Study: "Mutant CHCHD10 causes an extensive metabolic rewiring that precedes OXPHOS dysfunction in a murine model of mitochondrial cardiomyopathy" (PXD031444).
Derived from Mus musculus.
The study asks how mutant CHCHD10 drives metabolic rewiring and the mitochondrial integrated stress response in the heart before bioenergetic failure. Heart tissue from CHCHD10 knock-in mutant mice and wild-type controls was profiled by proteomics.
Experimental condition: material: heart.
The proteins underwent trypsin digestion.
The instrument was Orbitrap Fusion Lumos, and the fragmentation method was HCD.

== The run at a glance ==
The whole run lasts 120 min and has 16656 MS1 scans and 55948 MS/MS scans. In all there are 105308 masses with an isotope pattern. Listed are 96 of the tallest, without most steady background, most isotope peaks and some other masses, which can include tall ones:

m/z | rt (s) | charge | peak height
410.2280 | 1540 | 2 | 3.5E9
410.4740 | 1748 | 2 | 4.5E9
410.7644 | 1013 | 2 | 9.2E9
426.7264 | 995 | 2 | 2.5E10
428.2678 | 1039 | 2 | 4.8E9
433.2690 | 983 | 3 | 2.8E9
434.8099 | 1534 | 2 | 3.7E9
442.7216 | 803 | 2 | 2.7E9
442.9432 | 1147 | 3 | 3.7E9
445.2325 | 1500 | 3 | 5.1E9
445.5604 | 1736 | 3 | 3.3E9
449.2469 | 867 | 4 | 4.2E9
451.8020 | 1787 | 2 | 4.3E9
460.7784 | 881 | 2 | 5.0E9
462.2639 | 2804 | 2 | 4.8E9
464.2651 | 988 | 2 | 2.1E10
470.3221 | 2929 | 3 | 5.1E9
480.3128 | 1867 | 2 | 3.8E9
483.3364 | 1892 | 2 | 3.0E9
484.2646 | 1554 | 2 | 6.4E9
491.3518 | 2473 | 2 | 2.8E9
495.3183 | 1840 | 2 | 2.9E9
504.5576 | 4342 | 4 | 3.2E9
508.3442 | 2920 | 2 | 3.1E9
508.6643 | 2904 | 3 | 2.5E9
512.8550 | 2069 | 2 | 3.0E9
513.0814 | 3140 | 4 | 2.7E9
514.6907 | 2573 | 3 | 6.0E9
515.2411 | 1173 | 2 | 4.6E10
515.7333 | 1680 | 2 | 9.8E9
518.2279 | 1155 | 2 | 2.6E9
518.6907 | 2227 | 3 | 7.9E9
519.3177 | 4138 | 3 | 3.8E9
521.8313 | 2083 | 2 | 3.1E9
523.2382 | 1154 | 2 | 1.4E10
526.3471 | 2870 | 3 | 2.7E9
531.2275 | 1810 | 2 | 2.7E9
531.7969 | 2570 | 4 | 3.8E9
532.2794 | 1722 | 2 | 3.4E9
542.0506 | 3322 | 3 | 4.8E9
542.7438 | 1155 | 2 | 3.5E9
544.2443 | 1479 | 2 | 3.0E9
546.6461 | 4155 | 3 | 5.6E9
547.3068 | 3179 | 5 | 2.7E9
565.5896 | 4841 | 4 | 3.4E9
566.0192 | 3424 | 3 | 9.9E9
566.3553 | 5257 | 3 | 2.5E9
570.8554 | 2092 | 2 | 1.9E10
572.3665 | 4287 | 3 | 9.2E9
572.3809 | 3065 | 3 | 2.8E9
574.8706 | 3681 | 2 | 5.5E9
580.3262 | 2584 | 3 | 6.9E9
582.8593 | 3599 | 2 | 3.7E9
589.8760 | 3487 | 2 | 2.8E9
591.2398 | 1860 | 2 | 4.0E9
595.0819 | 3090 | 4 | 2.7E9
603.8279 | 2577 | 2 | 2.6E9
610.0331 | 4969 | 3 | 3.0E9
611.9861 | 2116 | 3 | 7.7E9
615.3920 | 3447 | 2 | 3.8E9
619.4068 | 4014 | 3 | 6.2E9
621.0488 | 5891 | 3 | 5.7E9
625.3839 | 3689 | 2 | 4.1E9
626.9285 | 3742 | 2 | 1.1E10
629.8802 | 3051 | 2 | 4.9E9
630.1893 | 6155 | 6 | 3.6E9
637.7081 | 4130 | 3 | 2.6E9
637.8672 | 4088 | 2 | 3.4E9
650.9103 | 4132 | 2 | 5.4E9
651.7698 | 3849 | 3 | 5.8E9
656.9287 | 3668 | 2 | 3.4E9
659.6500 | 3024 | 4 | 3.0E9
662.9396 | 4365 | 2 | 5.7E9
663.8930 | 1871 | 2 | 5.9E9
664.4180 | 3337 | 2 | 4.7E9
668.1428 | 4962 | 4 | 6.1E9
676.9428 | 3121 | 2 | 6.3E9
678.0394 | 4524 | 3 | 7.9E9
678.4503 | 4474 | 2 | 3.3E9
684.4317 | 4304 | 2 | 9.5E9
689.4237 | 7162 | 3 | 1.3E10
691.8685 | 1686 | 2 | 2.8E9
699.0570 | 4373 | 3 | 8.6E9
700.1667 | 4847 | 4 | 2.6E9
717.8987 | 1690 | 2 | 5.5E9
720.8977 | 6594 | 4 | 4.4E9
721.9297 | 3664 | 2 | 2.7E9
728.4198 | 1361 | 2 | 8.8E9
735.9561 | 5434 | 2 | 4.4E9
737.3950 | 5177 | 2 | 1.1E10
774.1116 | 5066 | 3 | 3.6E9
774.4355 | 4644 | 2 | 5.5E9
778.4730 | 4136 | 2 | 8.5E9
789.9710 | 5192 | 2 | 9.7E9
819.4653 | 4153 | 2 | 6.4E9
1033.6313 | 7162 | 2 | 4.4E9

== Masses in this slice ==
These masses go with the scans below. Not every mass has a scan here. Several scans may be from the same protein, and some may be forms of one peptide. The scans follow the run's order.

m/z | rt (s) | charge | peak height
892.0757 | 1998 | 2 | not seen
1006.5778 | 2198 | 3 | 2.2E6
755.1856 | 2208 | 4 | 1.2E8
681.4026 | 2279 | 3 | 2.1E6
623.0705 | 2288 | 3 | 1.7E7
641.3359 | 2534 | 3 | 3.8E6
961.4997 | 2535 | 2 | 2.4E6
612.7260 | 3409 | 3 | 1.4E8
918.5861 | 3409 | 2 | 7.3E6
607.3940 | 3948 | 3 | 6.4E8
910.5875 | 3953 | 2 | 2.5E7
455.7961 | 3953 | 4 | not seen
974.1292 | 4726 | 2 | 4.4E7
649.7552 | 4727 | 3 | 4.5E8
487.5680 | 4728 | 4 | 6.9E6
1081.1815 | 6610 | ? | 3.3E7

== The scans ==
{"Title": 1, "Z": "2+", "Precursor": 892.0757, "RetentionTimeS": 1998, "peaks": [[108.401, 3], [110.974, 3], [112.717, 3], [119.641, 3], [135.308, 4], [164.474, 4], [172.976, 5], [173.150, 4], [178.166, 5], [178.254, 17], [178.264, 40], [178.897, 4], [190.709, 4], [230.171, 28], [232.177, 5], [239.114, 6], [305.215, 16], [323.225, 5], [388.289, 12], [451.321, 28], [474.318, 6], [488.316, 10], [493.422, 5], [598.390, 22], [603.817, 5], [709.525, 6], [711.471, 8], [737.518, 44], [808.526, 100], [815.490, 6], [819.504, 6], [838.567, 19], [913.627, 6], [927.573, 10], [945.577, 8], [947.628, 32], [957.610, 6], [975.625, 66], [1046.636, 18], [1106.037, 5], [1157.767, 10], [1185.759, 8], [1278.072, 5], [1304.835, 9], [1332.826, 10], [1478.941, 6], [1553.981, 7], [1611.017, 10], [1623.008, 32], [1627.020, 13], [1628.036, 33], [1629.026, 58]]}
Interpretation: (tmtpro)-K(tmtpro)THPLFK(tmtpro)
Conf.: 99%
Lower-ranked matches: none
Peak annotations:
internal-TH: 239.114
tag ion: 305.215
y1: 451.321
y2: 598.390
a1: 709.525
y3: 711.471
b1: 737.518
y4: 808.526
b2: 838.567
y5: 945.577
a3: 947.628
b3-H2O: 957.610
b3: 975.625
y6: 1046.636
a5: 1157.767
b5: 1185.759
a6: 1304.835
b6: 1332.826

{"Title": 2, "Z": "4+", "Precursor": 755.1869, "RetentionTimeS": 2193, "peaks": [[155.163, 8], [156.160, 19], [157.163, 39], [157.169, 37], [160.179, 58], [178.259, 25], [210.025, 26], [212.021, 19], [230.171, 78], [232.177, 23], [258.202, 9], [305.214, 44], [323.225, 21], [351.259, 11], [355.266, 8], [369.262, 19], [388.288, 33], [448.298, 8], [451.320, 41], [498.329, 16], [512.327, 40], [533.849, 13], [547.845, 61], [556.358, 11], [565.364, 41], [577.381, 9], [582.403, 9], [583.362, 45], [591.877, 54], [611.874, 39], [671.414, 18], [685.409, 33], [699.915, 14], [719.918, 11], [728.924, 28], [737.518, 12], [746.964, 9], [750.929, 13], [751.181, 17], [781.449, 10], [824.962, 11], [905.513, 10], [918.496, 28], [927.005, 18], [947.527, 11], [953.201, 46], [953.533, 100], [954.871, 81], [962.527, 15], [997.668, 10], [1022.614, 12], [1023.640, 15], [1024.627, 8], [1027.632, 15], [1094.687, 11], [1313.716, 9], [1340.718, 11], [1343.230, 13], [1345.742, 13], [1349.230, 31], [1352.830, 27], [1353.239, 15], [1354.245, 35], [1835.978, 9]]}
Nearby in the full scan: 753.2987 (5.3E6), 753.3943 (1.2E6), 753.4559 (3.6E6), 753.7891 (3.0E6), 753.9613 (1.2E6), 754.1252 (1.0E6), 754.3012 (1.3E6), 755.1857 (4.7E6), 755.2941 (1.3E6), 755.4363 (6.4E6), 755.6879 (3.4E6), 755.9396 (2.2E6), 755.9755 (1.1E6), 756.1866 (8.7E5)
Interpretation: (tmtpro)-K(tmtpro)TGQAAGFSYTDANK(tmtpro)NK(tmtpro)
Conf.: 99%
Lower-ranked matches: none
Peak annotations:
tag ion: 305.214
b1^2+: 369.262
b3^2+: 448.298
y1: 451.320
b4^2+: 512.327
b5^2+: 547.845
y4^2+: 556.358
y2: 565.364
b6^2+: 583.362
y5^2+: 591.877
b7^2+: 611.874
b8^2+: 685.409
y7^2+: 699.915
b9-H2O^2+: 719.918
b9^2+: 728.924
b1: 737.518
precursor-NH3^4+: 750.929
precursor-NH3^4+ isotope: 751.181
y8^2+: 781.449
y9^2+: 824.962
b12^2+: 918.496
y11^2+: 927.005
y12^2+: 962.527
y3: 997.668
b4: 1023.640
b5: 1094.687
b12: 1835.978

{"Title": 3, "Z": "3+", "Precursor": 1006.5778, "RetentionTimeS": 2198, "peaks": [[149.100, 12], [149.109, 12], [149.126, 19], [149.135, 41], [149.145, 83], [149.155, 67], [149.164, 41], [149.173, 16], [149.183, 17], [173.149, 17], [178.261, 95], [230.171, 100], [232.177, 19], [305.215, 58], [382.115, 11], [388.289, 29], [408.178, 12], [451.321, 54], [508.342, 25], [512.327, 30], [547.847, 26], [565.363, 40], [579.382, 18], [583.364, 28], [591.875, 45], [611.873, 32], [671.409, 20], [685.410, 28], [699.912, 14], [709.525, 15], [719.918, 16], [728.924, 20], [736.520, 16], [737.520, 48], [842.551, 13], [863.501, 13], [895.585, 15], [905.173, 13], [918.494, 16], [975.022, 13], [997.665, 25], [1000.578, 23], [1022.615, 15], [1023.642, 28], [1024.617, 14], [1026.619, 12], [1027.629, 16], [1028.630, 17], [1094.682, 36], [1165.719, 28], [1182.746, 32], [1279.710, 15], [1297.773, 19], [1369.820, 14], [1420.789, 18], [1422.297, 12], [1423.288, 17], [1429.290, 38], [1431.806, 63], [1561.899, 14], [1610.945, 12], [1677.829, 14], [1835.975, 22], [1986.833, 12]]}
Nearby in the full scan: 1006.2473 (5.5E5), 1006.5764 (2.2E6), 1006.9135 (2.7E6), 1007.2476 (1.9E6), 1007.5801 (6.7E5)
The same neutral mass as scan 2, at another charge and at about the same time. Shared peaks include scan 2's b9^2+, b12, b12^2+, y1, y2, y3, y5^2+ and y7^2+.
Interpretation: (tmtpro)-K(tmtpro)TGQAAGFSYTDANK(tmtpro)NK(tmtpro)
Conf.: 99%
Lower-ranked matches: none
Peak annotations:
tag ion: 305.215
y1: 451.321
b4^2+: 512.327
b5^2+: 547.847
y2: 565.363
b6^2+: 583.364
y5^2+: 591.875
b7^2+: 611.873
b8^2+: 685.410
y7^2+: 699.912
a1: 709.525
b9-H2O^2+: 719.918
b9^2+: 728.924
b1: 737.520
b3: 895.585
b12^2+: 918.494
y3: 997.665
precursor-H2O^3+: 1000.578
b4: 1023.642
b5: 1094.682
b6: 1165.719
y5: 1182.746
y6: 1297.773
b8: 1369.820
y8: 1561.899
b12: 1835.975

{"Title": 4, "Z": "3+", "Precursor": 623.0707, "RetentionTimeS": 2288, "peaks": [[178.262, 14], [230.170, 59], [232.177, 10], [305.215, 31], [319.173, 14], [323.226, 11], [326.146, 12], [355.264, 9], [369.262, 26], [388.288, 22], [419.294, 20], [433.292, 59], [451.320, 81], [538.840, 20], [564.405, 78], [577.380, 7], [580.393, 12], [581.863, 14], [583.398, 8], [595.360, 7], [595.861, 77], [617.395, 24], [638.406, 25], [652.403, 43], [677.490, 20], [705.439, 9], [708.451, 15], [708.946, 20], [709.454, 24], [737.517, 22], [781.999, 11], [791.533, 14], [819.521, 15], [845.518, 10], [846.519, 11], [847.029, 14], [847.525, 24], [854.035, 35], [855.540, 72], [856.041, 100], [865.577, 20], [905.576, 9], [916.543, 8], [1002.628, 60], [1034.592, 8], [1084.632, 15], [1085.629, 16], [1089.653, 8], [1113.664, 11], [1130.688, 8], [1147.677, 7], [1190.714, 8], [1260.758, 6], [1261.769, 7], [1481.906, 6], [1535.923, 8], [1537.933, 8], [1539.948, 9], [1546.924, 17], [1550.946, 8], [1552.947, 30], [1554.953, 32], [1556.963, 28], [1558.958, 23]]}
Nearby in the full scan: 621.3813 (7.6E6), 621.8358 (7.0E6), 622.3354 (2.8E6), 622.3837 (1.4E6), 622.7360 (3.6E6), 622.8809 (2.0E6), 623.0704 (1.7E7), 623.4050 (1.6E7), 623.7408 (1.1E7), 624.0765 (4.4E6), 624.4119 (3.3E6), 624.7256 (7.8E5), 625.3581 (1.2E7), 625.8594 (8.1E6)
Interpretation: (tmtpro)-K(tmtpro)QPNNILK(tmtpro)
Conf.: 99%
Lower-ranked matches: none
Peak annotations:
tag ion: 305.215
internal-PNN: 326.146
b1^2+: 369.262
b2^2+: 433.292
y1: 451.320
b4^2+: 538.840
y2: 564.405
b5^2+: 595.861
precursor-NH3^3+: 617.395
b6^2+: 652.403
y3: 677.490
b7^2+: 708.946
b7^2+ isotope: 709.454
b1: 737.517
y4: 791.533
b2: 865.577
y5: 905.576
y6: 1002.628
y7-NH3: 1113.664
y7: 1130.688
b5: 1190.714

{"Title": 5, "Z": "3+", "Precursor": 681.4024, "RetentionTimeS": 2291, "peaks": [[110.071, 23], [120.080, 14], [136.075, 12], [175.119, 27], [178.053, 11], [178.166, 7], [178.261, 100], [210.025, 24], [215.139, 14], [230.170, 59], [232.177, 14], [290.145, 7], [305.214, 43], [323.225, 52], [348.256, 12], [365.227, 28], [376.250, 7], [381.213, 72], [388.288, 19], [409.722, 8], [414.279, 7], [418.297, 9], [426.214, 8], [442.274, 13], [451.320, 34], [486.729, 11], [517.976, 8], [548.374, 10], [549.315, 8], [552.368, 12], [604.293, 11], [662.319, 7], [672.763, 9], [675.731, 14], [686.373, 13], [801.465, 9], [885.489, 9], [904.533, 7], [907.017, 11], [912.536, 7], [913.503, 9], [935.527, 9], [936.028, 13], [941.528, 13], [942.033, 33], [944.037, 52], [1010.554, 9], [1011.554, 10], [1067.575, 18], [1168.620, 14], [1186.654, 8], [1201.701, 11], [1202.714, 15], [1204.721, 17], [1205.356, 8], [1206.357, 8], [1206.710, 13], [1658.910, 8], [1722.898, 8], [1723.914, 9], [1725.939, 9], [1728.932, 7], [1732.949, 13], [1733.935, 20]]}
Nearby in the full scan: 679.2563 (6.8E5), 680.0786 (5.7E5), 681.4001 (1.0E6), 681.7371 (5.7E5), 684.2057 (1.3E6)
Interpretation: (tmtpro)-HK(tmtpro)TGPNLHGLFGR
Conf.: 99%
Lower-ranked matches: none
Peak annotations:
imm H: 110.071
imm F: 120.080
y1: 175.119
tag ion: 305.214
a1: 414.279
b1: 442.274
y5: 549.315
precursor-NH3^3+: 675.731
y6: 686.373
y8: 913.503
y9: 1010.554
y9 isotope: 1011.554
y10: 1067.575
y11: 1168.620

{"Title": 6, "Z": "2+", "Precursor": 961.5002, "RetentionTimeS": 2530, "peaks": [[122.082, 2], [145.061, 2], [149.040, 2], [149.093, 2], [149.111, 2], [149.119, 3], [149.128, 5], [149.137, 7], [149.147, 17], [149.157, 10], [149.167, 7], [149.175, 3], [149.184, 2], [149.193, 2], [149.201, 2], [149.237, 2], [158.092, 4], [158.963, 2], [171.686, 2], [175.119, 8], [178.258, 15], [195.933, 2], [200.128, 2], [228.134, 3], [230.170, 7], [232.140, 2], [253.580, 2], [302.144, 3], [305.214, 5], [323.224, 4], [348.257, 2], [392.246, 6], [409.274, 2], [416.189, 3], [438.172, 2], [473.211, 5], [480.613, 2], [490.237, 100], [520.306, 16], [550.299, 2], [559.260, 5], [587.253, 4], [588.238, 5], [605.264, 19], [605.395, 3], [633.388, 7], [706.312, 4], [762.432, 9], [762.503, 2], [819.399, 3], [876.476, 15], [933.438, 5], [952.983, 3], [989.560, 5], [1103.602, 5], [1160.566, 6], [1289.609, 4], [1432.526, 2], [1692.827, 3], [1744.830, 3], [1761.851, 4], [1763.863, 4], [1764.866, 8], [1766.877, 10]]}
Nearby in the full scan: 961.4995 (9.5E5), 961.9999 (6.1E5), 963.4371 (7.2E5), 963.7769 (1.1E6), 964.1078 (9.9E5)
Interpretation: (tmtpro)-SQIENINLTN(deam)GNSGR
Conf.: 99%
Lower-ranked matches: none
Peak annotations:
internal-SG: 145.061
y1-NH3: 158.092
y1: 175.119
internal-NI: 228.134
y2: 232.140
y3-NH3: 302.144
tag ion: 305.214
b1: 392.246
y4-NH3: 416.189
y5-NH3: 473.211
y5: 490.237
b2: 520.306
y6-H2O: 587.253
y6-NH3: 588.238
y6: 605.264
a3: 605.395
b3: 633.388
y7: 706.312
b4: 762.432
y8: 819.399
b5: 876.476
y9: 933.438
precursor-NH3^2+: 952.983
b6: 989.560
b7: 1103.602
y11: 1160.566
y12: 1289.609

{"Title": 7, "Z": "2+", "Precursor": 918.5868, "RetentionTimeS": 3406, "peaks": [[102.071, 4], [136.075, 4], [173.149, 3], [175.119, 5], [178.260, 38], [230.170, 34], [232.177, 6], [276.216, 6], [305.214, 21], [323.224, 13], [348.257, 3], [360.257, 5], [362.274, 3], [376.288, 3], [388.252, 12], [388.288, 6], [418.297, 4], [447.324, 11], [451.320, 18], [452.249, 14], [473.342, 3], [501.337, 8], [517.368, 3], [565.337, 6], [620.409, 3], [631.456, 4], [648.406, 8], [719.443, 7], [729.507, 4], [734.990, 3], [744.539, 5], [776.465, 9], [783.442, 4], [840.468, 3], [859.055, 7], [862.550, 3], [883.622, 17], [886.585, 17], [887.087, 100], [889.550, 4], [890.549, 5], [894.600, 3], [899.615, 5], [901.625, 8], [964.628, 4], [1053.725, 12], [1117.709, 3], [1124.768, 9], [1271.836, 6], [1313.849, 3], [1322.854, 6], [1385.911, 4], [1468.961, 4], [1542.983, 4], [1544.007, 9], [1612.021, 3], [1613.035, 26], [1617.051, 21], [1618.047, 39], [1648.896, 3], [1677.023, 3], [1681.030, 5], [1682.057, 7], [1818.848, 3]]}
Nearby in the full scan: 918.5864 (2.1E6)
Interpretation: (tmtpro)-M(ox)IFAGIK(tmtpro)K(tmtpro)
Conf.: 90%
Lower-ranked matches: none
Peak annotations:
tag ion: 305.214
y1: 451.320
b1: 452.249
b2-CH4SO: 501.337
b2: 565.337
b3-CH4SO: 648.406
b4-CH4SO: 719.443
b5-CH4SO: 776.465
b4: 783.442
b5: 840.468
y2: 883.622
precursor-CH4SO^2+: 886.585
b6-CH4SO: 889.550
b6-CH4SO isotope: 890.549
y4: 1053.725
y5: 1124.768
y6: 1271.836

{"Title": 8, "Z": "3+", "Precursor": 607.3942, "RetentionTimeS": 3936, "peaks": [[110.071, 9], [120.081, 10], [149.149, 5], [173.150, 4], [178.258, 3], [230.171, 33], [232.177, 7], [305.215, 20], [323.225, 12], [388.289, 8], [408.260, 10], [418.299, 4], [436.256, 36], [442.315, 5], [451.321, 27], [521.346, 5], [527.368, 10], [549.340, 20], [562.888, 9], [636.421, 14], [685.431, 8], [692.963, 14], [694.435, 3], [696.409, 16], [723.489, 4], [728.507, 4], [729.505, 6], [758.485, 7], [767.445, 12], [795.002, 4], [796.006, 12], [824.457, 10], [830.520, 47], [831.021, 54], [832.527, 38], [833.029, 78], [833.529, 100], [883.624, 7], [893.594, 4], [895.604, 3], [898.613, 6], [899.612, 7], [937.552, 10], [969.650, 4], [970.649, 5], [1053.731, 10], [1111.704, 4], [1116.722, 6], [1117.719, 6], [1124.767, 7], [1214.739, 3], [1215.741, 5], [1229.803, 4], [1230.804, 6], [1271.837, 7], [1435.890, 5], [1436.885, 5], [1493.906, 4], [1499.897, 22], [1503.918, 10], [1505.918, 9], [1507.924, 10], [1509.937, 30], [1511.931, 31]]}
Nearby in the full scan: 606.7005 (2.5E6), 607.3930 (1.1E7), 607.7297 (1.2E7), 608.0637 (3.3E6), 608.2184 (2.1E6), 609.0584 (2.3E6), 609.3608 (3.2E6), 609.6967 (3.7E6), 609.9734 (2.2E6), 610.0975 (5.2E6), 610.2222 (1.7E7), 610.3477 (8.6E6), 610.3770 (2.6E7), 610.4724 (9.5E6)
Against scan 7, this peptide measures about 16.00 Da lighter. Recurring here: that scan's y1, y2, y4, y5 and y6. Shifted by that mass: that scan's b1 to 436.256, b2 to 549.340, b4 to 767.445.
Interpretation: (tmtpro)-MIFAGIK(tmtpro)K(tmtpro)
Conf.: 99%
Lower-ranked matches: none
Peak annotations:
imm F: 120.081
tag ion: 305.215
a1: 408.260
b1: 436.256
y2^2+: 442.315
y1: 451.321
a2: 521.346
y4^2+: 527.368
b2: 549.340
y5^2+: 562.888
y6^2+: 636.421
b7^2+: 685.431
y7^2+: 692.963
b3: 696.409
b4: 767.445
y2: 883.624
b6: 937.552
y4: 1053.731
y5: 1124.767
y6: 1271.837

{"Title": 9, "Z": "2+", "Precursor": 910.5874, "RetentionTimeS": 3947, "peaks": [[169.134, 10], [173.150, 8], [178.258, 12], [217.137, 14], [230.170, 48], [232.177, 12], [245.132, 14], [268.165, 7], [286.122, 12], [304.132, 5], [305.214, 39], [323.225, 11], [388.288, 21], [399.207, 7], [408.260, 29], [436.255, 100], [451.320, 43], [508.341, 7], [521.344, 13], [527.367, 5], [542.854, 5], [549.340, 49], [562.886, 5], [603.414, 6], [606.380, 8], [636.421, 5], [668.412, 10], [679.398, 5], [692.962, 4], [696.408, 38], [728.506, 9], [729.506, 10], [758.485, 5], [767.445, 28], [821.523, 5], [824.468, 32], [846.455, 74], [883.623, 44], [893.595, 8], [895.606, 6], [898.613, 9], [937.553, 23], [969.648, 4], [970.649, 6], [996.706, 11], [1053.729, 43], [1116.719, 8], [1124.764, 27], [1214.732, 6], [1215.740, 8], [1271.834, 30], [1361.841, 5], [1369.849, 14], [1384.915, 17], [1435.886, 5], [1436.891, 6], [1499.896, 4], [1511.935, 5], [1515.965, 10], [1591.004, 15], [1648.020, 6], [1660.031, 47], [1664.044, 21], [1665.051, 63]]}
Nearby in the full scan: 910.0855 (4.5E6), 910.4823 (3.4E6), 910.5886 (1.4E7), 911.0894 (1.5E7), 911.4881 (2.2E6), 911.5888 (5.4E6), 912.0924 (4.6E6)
The same neutral mass as scan 8, at another charge and at about the same time. Recurring here: that scan's y2, y4, y4^2+, y5, y5^2+, y6, y6^2+ and y7^2+.
Interpretation: (tmtpro)-MIFAGIK(tmtpro)K(tmtpro)
Conf.: 99%
Lower-ranked matches: none
Peak annotations:
tag ion: 305.214
a1: 408.260
b1: 436.255
y1: 451.320
a2: 521.344
y4^2+: 527.367
b2: 549.340
y5^2+: 562.886
internal-GIK(tmtpro): 603.414
y6^2+: 636.421
a3: 668.412
y7^2+: 692.962
b3: 696.408
b4: 767.445
b5: 824.468
y2: 883.623
b6: 937.553
y3: 996.706
y4: 1053.729
y5: 1124.764
y6: 1271.834
b7: 1369.849
y7: 1384.915

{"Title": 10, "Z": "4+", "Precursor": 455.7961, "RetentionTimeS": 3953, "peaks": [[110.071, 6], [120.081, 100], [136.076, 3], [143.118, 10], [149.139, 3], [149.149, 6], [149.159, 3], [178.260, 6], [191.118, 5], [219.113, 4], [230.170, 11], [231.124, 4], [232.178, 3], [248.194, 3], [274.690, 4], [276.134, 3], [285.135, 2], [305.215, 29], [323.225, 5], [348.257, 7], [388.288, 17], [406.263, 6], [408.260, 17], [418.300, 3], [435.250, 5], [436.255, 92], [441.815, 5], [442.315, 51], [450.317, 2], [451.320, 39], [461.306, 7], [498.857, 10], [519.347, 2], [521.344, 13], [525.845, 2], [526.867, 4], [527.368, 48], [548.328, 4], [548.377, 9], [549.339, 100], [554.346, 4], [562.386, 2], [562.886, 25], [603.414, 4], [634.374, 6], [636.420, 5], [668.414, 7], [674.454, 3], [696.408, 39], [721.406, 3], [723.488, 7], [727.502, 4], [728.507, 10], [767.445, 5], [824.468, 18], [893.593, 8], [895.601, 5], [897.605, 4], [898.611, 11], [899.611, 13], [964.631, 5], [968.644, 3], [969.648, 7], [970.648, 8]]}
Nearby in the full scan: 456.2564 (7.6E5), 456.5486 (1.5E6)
Same neutral mass as scan 9, at another charge and at about the same time. Shared peaks include scan 9's b2, b3, b4, b5, y1, y4^2+, y5^2+ and y6^2+.
Interpretation: (tmtpro)-MIFAGIK(tmtpro)K(tmtpro)
Conf.: 99%
Lower-ranked matches: none
Peak annotations:
imm F: 120.081
internal-FA-CO: 191.118
internal-FA: 219.113
internal-FAG: 276.134
tag ion: 305.215
a1: 408.260
b1: 436.255
y2^2+: 442.315
y1: 451.320
y3^2+: 498.857
a2: 521.344
y4^2+: 527.368
b2: 549.339
y5^2+: 562.886
internal-GIK(tmtpro): 603.414
y6^2+: 636.420
a3: 668.414
internal-AGIK(tmtpro): 674.454
b3: 696.408
b4: 767.445
b5: 824.468

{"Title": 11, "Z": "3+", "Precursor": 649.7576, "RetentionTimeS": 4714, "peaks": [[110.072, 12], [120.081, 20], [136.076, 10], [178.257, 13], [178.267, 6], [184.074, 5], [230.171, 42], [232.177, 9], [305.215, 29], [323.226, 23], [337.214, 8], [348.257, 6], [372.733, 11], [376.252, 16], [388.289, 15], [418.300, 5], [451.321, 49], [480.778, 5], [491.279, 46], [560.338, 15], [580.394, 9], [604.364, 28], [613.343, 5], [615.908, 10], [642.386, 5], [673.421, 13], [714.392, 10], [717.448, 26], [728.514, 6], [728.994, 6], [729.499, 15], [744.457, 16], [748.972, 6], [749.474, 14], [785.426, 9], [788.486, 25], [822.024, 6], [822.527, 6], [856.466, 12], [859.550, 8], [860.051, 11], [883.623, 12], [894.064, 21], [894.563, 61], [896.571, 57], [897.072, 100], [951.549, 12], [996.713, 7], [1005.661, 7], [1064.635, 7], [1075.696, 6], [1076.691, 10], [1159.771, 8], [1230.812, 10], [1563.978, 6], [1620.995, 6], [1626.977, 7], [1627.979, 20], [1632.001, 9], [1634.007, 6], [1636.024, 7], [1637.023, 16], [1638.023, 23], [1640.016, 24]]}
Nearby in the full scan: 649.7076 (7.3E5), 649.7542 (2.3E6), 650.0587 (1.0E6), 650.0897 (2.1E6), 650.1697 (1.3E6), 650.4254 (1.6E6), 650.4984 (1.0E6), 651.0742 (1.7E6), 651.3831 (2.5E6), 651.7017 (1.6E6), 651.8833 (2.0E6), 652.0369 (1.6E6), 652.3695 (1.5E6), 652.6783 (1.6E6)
Interpretation: (tmtpro)-ADLIAYLK(tmtpro)K(tmtpro)
Conf.: 99%
Lower-ranked matches: none
Peak annotations:
imm Y: 136.076
tag ion: 305.215
a1: 348.257
b1: 376.252
y1: 451.321
b2: 491.279
y4^2+: 580.394
b3: 604.364
y5^2+: 615.908
b4: 717.448
y7^2+: 728.994
b8^2+: 748.972
b5: 788.486
y2: 883.623
b6: 951.549
y3: 996.713
b7: 1064.635
y4: 1159.771
y5: 1230.812

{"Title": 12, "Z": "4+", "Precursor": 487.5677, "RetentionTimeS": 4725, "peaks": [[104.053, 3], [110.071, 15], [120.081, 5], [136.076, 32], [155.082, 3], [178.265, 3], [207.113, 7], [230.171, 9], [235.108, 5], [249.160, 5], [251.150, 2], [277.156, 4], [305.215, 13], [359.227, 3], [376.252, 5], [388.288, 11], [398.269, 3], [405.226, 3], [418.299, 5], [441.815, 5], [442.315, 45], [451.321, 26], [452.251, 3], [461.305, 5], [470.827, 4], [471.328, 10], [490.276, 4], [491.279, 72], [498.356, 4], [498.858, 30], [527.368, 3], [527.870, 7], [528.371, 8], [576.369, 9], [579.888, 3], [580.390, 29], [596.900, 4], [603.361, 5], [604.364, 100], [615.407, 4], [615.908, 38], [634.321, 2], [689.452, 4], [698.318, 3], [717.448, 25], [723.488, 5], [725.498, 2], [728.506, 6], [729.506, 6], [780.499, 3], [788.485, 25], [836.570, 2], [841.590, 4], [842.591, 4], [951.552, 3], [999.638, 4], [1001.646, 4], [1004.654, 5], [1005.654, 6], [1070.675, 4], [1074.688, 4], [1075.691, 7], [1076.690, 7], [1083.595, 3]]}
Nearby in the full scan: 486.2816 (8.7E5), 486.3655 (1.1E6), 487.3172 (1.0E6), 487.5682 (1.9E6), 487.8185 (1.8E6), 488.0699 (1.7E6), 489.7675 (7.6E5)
Same neutral mass as scan 11, at another charge and at about the same time. Recurring here: that scan's b2, b3, b4, b5, b6, y1, y4^2+ and y5^2+.
Interpretation: (tmtpro)-ADLIAYLK(tmtpro)K(tmtpro)
Conf.: 99%
Lower-ranked matches: none
Peak annotations:
imm Y: 136.076
internal-AY-CO: 207.113
internal-AY: 235.108
internal-YL-CO: 249.160
internal-YL: 277.156
tag ion: 305.215
b1: 376.252
y2^2+: 442.315
y1: 451.321
b2: 491.279
y3^2+: 498.858
a3: 576.369
y4^2+: 580.390
b3: 604.364
y5^2+: 615.908
a4: 689.452
b4: 717.448
internal-AYLK(tmtpro): 780.499
b5: 788.485
b6: 951.552

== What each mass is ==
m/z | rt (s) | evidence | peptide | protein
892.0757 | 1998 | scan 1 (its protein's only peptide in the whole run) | (tmtpro)-K(tmtpro)THPLFK(tmtpro) | Mt-Cyb (rests on one peptide)
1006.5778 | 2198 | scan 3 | (tmtpro)-K(tmtpro)TGQAAGFSYTDANK(tmtpro)NK(tmtpro) | Cycs
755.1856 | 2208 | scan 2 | (tmtpro)-K(tmtpro)TGQAAGFSYTDANK(tmtpro)NK(tmtpro) | Cycs
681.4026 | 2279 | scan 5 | (tmtpro)-HK(tmtpro)TGPNLHGLFGR | Cycs
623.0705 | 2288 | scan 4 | (tmtpro)-K(tmtpro)QPNNILK(tmtpro) | Lmod2
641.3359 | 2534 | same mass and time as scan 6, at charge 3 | (tmtpro)-SQIENINLTN(deam)GNSGR | Lmod2
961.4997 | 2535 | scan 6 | (tmtpro)-SQIENINLTN(deam)GNSGR | Lmod2
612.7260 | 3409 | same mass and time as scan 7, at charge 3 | (tmtpro)-M(ox)IFAGIK(tmtpro)K(tmtpro) | Cycs (or a close relative)
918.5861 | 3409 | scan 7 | (tmtpro)-M(ox)IFAGIK(tmtpro)K(tmtpro) | Cycs (or a close relative)
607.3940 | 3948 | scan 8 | (tmtpro)-MIFAGIK(tmtpro)K(tmtpro) | Cycs (or a close relative)
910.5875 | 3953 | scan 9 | (tmtpro)-MIFAGIK(tmtpro)K(tmtpro) | Cycs (or a close relative)
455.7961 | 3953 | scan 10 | (tmtpro)-MIFAGIK(tmtpro)K(tmtpro) | Cycs (or a close relative)
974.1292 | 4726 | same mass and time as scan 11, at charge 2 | (tmtpro)-ADLIAYLK(tmtpro)K(tmtpro) | Cycs
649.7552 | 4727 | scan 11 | (tmtpro)-ADLIAYLK(tmtpro)K(tmtpro) | Cycs
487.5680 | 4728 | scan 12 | (tmtpro)-ADLIAYLK(tmtpro)K(tmtpro) | Cycs
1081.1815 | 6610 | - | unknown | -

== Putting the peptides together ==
- Scans 2, 3, 5, 7, 8, 9, 10, 11 and 12: 4 peptides of Cytochrome c, somatic (Cycs, P62897). These scans cover residues 27-56, 81-88 and 93-101 of its 105 residues. 1 of the peptides could also come from a close relative.
- Scans 4 and 6: 2 peptides of Leiomodin-2 (Lmod2, Q3UHZ5). These scans cover residues 172-186 and 490-497 of its 550 residues.